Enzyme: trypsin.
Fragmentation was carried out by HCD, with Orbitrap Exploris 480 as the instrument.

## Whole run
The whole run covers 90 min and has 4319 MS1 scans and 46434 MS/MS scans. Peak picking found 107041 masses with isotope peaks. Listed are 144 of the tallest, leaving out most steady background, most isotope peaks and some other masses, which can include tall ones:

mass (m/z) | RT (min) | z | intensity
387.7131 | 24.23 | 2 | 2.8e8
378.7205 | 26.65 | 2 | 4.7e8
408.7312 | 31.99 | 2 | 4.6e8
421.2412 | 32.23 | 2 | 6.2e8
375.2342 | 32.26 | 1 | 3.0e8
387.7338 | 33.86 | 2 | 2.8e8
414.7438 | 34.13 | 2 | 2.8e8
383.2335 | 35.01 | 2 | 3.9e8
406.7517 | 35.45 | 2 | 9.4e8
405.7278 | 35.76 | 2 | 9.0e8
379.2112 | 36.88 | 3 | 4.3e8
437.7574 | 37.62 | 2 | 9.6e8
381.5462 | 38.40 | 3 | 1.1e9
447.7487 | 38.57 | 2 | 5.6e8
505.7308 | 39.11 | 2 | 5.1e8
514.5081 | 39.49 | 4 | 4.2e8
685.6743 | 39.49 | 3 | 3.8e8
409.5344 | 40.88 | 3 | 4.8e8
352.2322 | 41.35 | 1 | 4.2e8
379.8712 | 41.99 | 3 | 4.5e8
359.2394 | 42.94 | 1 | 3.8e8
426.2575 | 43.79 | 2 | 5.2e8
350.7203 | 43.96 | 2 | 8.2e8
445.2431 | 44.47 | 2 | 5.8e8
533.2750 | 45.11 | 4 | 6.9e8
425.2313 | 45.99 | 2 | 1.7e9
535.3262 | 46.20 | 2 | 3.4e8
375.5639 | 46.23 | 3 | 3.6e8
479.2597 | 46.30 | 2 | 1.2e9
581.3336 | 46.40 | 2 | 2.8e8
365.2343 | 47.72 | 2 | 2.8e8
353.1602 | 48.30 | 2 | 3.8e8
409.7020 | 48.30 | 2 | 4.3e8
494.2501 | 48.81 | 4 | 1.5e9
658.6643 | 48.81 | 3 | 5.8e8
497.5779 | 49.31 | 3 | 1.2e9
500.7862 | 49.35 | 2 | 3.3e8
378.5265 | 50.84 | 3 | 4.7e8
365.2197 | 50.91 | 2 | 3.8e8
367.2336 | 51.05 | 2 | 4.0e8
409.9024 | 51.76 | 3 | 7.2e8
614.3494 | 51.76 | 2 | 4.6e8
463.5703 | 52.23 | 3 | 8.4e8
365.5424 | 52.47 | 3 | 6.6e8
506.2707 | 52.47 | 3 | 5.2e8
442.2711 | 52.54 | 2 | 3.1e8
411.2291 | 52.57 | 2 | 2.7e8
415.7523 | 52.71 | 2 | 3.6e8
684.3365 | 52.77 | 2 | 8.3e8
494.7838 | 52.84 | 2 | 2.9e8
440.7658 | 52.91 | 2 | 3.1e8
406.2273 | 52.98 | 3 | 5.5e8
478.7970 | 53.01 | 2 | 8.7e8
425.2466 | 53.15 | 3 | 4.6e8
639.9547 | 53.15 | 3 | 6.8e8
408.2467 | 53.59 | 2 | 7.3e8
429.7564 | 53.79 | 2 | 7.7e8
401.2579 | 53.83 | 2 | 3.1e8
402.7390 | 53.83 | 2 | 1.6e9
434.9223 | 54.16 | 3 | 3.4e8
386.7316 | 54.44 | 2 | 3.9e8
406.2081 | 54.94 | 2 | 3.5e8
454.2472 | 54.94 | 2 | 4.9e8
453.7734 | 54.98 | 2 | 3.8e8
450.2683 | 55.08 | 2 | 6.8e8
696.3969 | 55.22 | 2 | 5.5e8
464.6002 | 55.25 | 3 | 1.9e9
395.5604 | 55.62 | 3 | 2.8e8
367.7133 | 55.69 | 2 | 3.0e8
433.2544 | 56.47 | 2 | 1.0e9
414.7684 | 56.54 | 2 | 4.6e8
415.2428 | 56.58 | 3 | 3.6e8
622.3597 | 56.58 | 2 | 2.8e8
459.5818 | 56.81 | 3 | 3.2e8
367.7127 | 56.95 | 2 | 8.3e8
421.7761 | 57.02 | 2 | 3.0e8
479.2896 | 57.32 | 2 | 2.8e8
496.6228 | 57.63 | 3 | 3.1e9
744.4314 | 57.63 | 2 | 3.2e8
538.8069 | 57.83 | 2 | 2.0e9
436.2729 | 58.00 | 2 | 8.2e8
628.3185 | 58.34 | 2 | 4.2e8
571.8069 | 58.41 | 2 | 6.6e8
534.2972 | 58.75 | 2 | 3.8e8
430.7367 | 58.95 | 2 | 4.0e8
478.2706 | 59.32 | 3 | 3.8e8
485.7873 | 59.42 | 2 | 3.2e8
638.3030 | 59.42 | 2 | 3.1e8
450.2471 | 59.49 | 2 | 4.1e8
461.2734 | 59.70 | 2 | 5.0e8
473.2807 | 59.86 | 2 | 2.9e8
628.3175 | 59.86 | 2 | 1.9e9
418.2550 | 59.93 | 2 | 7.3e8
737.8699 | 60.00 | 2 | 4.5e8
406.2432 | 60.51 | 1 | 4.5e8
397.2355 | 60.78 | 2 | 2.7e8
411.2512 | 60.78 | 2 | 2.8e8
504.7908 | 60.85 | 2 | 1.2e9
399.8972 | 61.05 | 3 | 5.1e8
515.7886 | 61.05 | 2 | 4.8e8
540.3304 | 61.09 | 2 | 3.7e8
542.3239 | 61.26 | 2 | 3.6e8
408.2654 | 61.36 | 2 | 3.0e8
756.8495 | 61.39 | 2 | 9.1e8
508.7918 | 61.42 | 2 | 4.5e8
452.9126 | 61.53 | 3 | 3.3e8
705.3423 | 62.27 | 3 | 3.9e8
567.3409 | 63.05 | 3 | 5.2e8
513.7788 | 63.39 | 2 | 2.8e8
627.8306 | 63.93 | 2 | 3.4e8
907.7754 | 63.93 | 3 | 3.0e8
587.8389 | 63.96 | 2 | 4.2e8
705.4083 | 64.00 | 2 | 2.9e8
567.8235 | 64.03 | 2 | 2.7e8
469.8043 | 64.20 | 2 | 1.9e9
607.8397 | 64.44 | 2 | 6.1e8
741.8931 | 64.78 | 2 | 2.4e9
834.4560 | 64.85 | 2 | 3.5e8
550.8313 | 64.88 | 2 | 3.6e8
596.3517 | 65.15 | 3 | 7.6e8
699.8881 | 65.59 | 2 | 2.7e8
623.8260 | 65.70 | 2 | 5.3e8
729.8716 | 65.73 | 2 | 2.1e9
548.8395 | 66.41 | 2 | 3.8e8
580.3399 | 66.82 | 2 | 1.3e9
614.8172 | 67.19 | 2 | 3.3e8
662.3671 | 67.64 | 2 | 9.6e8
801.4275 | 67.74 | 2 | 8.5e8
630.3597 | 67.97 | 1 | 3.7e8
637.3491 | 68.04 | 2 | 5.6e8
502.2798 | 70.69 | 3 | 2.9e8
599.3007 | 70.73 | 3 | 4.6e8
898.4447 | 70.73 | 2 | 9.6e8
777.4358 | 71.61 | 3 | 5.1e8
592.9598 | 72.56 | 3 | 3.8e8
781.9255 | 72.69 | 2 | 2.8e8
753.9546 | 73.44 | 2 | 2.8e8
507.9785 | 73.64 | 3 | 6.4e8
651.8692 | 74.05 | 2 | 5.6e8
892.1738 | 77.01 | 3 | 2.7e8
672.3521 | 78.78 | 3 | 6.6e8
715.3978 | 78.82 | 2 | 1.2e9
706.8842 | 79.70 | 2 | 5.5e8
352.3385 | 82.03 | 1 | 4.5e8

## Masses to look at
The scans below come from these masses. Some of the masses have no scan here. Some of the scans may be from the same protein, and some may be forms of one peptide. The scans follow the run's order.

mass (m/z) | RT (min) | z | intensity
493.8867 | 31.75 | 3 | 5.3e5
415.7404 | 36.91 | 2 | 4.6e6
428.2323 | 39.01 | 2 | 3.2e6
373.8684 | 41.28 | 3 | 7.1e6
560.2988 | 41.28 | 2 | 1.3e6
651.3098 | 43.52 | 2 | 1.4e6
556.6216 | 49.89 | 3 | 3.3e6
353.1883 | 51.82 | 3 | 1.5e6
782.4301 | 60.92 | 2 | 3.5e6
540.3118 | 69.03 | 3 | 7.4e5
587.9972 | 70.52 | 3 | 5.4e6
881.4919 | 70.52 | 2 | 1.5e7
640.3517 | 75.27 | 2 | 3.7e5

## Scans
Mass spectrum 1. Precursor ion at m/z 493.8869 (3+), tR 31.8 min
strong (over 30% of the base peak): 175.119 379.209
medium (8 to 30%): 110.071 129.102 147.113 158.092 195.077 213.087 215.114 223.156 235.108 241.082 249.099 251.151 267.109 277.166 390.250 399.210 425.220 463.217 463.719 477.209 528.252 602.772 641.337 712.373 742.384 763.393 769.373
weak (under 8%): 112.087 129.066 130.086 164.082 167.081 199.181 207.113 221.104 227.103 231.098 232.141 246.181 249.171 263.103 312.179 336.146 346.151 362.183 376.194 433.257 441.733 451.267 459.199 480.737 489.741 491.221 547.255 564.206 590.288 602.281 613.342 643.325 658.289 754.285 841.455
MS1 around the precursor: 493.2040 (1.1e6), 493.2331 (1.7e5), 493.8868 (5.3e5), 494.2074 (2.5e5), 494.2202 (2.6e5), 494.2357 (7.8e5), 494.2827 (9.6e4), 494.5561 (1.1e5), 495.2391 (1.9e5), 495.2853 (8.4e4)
What each peak is: 175.119 (y1) | 312.179 (y2) | 399.210 (y3) | 528.252 (y4) | 641.337 (y5) | 712.373 (y6) | 425.220 (y7^2+) | 489.741 (y8^2+) | 547.255 (y9^2+) | 158.092 (y1-NH3) | 480.737 (y8-H2O^2+) | 602.281 (y10-H2O^2+) | 602.772 (y10-NH3^2+) | 241.082 (b2-H2O) | 231.098 (a2) | 110.071 (immonium H) | 112.087 (immonium R-NH3)
Possible identities:
- EEQDEHALESHR [99%]

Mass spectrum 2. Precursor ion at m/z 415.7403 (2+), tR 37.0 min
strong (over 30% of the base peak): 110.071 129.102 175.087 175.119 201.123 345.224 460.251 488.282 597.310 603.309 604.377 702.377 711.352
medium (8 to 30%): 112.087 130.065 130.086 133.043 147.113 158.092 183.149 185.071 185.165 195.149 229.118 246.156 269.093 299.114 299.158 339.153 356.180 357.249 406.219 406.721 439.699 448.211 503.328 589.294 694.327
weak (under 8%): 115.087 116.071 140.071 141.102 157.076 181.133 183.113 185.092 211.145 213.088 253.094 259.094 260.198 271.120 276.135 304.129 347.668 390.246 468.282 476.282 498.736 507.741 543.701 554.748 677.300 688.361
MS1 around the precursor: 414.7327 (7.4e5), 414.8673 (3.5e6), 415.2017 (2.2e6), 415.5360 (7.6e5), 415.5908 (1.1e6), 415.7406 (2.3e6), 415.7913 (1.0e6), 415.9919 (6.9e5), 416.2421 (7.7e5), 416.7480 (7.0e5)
What each peak is: 175.119 (y1) | 589.294 (y5) | 702.377 (y6) | 158.092 (y1-NH3) | 112.087 (immonium R-NH3)
Possible identities:
- KLAVEDR [50%]
- KLDEIGR [10%]
- anything else [40%]

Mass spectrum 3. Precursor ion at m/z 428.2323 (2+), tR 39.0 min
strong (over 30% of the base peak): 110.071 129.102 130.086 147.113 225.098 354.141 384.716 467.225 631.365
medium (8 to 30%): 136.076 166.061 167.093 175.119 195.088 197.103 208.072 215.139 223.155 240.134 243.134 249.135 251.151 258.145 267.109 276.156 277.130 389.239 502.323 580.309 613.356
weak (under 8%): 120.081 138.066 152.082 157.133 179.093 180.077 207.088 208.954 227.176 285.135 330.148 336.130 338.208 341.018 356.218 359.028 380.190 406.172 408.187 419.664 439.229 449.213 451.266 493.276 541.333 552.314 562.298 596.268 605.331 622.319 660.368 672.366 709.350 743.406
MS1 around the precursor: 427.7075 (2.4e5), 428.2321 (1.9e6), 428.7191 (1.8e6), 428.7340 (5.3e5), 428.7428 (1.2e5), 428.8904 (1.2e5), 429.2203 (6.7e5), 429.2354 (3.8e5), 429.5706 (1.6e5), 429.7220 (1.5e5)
What each peak is: 147.113 (y1) | 276.156 (y2) | 389.239 (y3) | 502.323 (y4) | 631.365 (y5) | 384.716 (y6^2+) | 225.098 (b2) | 354.141 (b3) | 467.225 (b4) | 580.309 (b5) | 709.350 (b6) | 129.102 (y1-H2O) | 130.086 (y1-NH3) | 258.145 (y2-H2O) | 613.356 (y5-H2O) | 207.088 (b2-H2O) | 336.130 (b3-H2O) | 449.213 (b4-H2O) | 562.298 (b5-H2O) | 197.103 (a2) | 439.229 (a4) | 552.314 (a5) | 215.139 (EI-CO internal) | 227.176 (IL internal) | 243.134 (EI internal) | 267.109 (HE internal) | 338.208 (EIL-H2O internal) | 356.218 (EIL internal) | 380.190 (HEI internal) | 493.276 (HEIL internal) | 110.071 (immonium H)
Possible identities:
- SHEILEK [70%]
- anything else [30%]

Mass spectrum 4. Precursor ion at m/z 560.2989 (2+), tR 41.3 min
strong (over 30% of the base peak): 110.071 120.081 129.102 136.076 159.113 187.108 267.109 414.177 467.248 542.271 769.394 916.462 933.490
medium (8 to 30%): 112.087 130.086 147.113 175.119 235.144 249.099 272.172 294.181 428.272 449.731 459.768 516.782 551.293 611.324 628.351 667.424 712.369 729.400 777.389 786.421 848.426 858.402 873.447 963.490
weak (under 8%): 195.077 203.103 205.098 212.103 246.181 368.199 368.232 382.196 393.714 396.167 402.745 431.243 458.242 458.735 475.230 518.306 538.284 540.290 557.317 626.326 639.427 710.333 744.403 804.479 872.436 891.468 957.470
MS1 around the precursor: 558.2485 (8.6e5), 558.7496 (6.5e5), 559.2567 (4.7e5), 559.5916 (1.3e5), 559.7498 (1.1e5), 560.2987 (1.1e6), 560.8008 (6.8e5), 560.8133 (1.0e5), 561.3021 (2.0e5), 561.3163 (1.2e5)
What each peak is: 175.119 (y1) | 272.172 (y2) | 428.272 (y3) | 557.317 (y4) | 628.351 (y5) | 729.400 (y6) | 786.421 (y7) | 393.714 (y7^2+) | 933.490 (y8) | 467.248 (y8^2+) | 516.782 (y9^2+) | 187.108 (b2) | 848.426 (b8) | 540.290 (y4-NH3) | 611.324 (y5-NH3) | 712.369 (y6-NH3) | 769.394 (y7-NH3) | 916.462 (y8-NH3) | 458.242 (y8-H2O^2+) | 458.735 (y8-NH3^2+) | 159.113 (a2) | 551.293 (p-H2O^2+) | 205.098 (FG internal) | 112.087 (immonium R-NH3) | 120.081 (immonium F)
Possible identities:
- SVFGTAERPR [99%]

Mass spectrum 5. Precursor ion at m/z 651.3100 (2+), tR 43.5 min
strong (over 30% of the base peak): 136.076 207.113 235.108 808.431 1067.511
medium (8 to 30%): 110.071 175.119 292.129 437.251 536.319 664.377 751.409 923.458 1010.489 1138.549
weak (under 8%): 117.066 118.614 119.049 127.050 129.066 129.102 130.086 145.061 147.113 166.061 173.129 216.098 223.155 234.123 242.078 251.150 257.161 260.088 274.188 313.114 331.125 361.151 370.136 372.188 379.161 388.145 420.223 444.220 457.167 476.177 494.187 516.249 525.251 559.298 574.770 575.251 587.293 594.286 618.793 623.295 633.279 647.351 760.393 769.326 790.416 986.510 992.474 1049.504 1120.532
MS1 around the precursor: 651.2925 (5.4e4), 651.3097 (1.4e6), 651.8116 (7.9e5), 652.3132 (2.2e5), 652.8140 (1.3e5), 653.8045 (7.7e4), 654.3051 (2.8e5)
What each peak is: none made
Possible identities: no reliable match

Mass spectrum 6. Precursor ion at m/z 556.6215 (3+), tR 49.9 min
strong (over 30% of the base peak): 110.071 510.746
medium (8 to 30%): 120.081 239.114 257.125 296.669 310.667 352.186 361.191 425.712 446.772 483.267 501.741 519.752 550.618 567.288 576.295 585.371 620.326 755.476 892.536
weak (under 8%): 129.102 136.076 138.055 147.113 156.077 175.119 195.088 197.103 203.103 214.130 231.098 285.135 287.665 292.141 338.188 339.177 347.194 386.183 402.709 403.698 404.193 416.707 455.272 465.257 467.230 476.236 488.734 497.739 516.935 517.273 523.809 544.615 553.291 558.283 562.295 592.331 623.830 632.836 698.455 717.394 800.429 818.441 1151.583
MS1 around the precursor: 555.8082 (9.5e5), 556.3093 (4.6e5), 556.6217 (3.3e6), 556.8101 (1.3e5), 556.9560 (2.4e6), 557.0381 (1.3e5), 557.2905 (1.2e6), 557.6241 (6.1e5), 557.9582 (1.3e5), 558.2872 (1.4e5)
What each peak is: 257.125 (y2) | 404.193 (y3) | 517.273 (y4) | 717.394 (y6) | 818.441 (y7) | 214.130 (b2) | 483.267 (b5) | 620.326 (b6) | 310.667 (b6^2+) | 361.191 (b7^2+) | 425.712 (b8^2+) | 476.236 (b9^2+) | 519.752 (b10^2+) | 1151.583 (b11) | 576.295 (b11^2+) | 632.836 (b12^2+) | 239.114 (y2-H2O) | 386.183 (y3-H2O) | 800.429 (y7-H2O) | 197.103 (b2-NH3) | 465.257 (b5-H2O) | 352.186 (b7-H2O^2+) | 416.707 (b8-H2O^2+) | 467.230 (b9-H2O^2+) | 510.746 (b10-H2O^2+) | 567.288 (b11-H2O^2+) | 623.830 (b12-H2O^2+) | 455.272 (a5) | 592.331 (a6) | 550.618 (p-H2O^3+) | 203.103 (TE-CO internal) | 231.098 (TE internal) | 285.135 (FH internal) | 110.071 (immonium H) | 120.081 (immonium F)
Possible identities:
- GRPATHTETSILFHT [99%]

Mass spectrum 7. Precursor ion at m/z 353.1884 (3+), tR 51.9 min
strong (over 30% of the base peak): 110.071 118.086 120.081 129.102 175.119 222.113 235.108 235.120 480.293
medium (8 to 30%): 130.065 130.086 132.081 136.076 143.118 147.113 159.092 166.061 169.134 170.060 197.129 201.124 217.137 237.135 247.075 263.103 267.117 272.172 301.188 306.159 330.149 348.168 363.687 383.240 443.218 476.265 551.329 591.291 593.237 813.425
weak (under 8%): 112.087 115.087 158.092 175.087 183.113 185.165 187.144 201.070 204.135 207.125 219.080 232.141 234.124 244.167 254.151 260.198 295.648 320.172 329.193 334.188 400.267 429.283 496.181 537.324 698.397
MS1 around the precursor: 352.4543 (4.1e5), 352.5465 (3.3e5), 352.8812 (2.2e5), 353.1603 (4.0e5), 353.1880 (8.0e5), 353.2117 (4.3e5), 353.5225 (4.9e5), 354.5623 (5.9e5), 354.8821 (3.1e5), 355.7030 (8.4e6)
What each peak is: 147.113 (y1) | 383.240 (y3) | 480.293 (y4) | 551.329 (y5) | 698.397 (y6) | 813.425 (y7) | 129.102 (y1-H2O) | 130.086 (y1-NH3) | 217.137 (a2) | 334.188 (PHV internal) | 110.071 (immonium H) | 120.081 (immonium F)
Possible identities:
- IMDFAPHVK [99%]

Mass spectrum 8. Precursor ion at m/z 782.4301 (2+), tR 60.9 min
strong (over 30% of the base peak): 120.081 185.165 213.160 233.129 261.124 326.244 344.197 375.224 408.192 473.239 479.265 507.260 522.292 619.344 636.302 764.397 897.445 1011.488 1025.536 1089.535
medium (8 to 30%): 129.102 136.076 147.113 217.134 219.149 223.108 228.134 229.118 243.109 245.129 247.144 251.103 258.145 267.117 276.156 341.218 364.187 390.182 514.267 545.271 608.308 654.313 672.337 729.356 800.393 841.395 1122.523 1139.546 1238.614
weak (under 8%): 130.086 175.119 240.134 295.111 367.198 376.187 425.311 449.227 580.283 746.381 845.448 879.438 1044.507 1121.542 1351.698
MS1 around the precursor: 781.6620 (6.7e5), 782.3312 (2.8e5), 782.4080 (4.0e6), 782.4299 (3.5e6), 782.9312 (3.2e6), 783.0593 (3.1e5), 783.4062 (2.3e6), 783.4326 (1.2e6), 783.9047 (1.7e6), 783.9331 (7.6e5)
What each peak is: 147.113 (y1) | 367.198 (y3) | 514.267 (y4) | 672.337 (y6) | 729.356 (y7) | 800.393 (y8) | 897.445 (y9) | 449.227 (y9^2+) | 1011.488 (y10) | 1139.546 (y11) | 1238.614 (y12) | 1351.698 (y13) | 213.160 (b2) | 326.244 (b3) | 425.311 (b4) | 129.102 (y1-H2O) | 130.086 (y1-NH3) | 879.438 (y9-H2O) | 1121.542 (y11-H2O) | 1122.523 (y11-NH3) | 185.165 (a2) | 341.218 (LVQ internal) | 120.081 (immonium F) | 136.076 (immonium Y)
Possible identities:
- LVLVQNPAGGTFGYK [99%]
Another precursor seems to contribute: SYLIPM(+15.99)VVEQTNR/2 at m/z 783.40, with 175.119 (y1) | 251.103 (b2) | 364.187 (b3) | 746.381 (y6) | 845.448 (y7) | 1089.535 (y9)

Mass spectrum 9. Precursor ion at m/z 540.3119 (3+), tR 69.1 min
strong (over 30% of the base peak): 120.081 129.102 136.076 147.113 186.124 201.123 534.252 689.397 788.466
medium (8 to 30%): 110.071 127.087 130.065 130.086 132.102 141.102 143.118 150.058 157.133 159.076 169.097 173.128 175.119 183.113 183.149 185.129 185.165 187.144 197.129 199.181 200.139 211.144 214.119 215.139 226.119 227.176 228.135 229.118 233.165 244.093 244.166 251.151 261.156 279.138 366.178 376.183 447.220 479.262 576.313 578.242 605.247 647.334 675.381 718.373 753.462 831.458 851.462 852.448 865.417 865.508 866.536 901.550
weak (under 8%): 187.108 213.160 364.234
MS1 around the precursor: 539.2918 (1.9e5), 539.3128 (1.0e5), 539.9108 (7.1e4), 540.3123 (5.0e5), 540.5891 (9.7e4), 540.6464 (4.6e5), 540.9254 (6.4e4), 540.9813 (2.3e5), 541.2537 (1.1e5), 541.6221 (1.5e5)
What each peak is: 147.113 (y1) | 261.156 (y2) | 376.183 (y3) | 447.220 (y4) | 534.252 (y5) | 647.334 (y6) | 718.373 (y7) | 831.458 (y8) | 251.151 (b2) | 364.234 (b3) | 479.262 (b4) | 576.313 (b5) | 689.397 (b6) | 788.466 (b7) | 901.550 (b8) | 129.102 (y1-H2O) | 130.086 (y1-NH3) | 366.178 (HLD internal) | 110.071 (immonium H)
Possible identities:
- IHLDPLVLALSADNK [99%]

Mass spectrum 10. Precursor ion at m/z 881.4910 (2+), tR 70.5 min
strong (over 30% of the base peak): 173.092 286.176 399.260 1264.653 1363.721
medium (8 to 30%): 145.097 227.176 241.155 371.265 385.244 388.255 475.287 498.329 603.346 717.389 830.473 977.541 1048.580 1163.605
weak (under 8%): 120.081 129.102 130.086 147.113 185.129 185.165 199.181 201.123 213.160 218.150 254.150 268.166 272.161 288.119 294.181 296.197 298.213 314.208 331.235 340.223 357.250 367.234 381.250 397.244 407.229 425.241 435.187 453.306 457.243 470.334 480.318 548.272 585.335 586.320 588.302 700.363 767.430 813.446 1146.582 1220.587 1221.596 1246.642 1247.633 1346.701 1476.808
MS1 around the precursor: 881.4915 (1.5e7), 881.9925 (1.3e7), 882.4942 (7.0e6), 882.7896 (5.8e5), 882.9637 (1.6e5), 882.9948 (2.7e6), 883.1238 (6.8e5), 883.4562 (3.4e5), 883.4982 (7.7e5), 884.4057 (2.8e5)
What each peak is: 147.113 (y1) | 218.150 (y2) | 331.235 (y3) | 388.255 (y4) | 475.287 (y5) | 603.346 (y6) | 717.389 (y7) | 830.473 (y8) | 977.541 (y9) | 1048.580 (y10) | 1163.605 (y11) | 1264.653 (y12) | 1363.721 (y13) | 1476.808 (y14) | 173.092 (b2) | 286.176 (b3) | 399.260 (b4) | 498.329 (b5) | 129.102 (y1-H2O) | 130.086 (y1-NH3) | 201.123 (y2-NH3) | 314.208 (y3-NH3) | 585.335 (y6-H2O) | 586.320 (y6-NH3) | 700.363 (y7-NH3) | 813.446 (y8-NH3) | 407.229 (y8-NH3^2+) | 1146.582 (y11-NH3) | 1246.642 (y12-H2O) | 1247.633 (y12-NH3) | 1346.701 (y13-NH3) | 268.166 (b3-H2O) | 381.250 (b4-H2O) | 480.318 (b5-H2O) | 767.430 (b8-H2O) | 145.097 (a2) | 371.265 (a4) | 470.334 (a5) | 185.129 (AL internal) | 185.165 (LV-CO internal) | 199.181 (LL-CO internal) | 213.160 (LV internal) | 227.176 (LL internal) | 288.119 (TDA internal) | 298.213 (ALL internal) | 435.187 (TDAF internal) | 120.081 (immonium F)
Possible identities:
- TALLVTDAFLNQSGLAK [99%]

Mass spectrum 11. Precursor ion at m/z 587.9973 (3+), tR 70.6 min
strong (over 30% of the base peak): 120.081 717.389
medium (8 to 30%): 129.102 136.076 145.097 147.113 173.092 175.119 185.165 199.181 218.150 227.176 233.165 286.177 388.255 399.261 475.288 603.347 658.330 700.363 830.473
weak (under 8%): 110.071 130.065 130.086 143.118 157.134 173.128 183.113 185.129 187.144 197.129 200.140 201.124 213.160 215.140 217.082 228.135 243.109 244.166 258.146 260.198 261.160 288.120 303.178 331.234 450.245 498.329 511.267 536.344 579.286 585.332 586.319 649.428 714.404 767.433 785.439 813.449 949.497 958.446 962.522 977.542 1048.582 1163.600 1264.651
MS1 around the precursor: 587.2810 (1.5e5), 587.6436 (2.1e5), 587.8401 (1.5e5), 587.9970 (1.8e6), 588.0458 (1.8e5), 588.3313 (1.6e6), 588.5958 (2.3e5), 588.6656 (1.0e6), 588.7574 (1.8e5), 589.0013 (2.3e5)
Same neutral mass as scan 10, at another charge and at about the same time. Recurring here: that scan's y5, y6, y7, y8, y9, y10, y11 and y12.
What each peak is: 147.113 (y1) | 218.150 (y2) | 331.234 (y3) | 388.255 (y4) | 475.288 (y5) | 603.347 (y6) | 717.389 (y7) | 830.473 (y8) | 977.542 (y9) | 1048.582 (y10) | 1163.600 (y11) | 1264.651 (y12) | 173.092 (b2) | 286.177 (b3) | 399.261 (b4) | 498.329 (b5) | 714.404 (b7) | 785.439 (b8) | 129.102 (y1-H2O) | 130.086 (y1-NH3) | 200.140 (y2-H2O) | 201.124 (y2-NH3) | 585.332 (y6-H2O) | 586.319 (y6-NH3) | 700.363 (y7-NH3) | 813.449 (y8-NH3) | 767.433 (b8-H2O) | 145.097 (a2) | 157.134 (AL-CO internal) | 185.129 (AL internal) | 185.165 (LV-CO internal) | 199.181 (LL-CO internal) | 213.160 (LV internal) | 217.082 (TD internal) | 227.176 (LL internal) | 228.135 (LN internal) | 233.165 (FL-CO internal) | 243.109 (NQ internal) | 258.146 (SGL internal) | 261.160 (FL internal) | 288.120 (TDA internal) | 120.081 (immonium F)
Possible identities:
- TALLVTDAFLNQSGLAK [99%]

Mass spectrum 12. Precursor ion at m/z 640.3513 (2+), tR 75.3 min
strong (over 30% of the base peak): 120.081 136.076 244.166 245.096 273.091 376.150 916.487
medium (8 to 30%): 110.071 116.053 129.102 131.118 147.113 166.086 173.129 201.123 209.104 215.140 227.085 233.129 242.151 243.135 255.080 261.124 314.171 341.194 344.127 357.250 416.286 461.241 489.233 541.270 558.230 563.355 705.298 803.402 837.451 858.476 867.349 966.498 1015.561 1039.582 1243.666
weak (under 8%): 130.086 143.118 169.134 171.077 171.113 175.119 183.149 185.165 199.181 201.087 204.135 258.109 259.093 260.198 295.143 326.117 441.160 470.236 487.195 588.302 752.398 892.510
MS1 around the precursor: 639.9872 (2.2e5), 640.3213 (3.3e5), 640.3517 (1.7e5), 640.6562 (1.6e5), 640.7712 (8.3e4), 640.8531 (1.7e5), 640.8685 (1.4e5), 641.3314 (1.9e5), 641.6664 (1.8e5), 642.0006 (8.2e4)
What each peak is: 147.113 (y1) | 244.166 (y2) | 837.451 (y7) | 966.498 (y8) | 201.123 (b2) | 129.102 (y1-H2O) | 130.086 (y1-NH3) | 489.233 (y4-NH3) | 173.129 (a2) | 314.171 (LEA internal) | 461.241 (EALF internal) | 120.081 (immonium F)
Possible identities:
- SLLEALFFDPK [99%]
Another precursor seems to contribute: LQFTDIFGVLK/2 at m/z 640.87, with 242.151 (b2) | 260.198 (y2) | 416.286 (y4) | 563.355 (y5) | 892.510 (y8) | 1039.582 (y9)

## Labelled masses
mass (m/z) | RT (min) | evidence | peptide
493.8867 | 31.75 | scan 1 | EEQDEHALESHR
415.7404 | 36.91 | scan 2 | KLAVEDR (only a guess)
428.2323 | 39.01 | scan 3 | SHEILEK (uncertain)
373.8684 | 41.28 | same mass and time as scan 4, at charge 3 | SVFGTAERPR
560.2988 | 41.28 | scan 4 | SVFGTAERPR
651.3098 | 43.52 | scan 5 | unknown
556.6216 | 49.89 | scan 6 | GRPATHTETSILFHT
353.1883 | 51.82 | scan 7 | IMDFAPHVK
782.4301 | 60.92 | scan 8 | LVLVQNPAGGTFGYK
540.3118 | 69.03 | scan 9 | IHLDPLVLALSADNK
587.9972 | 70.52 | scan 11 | TALLVTDAFLNQSGLAK
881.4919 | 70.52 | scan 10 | TALLVTDAFLNQSGLAK
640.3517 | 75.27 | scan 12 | SLLEALFFDPK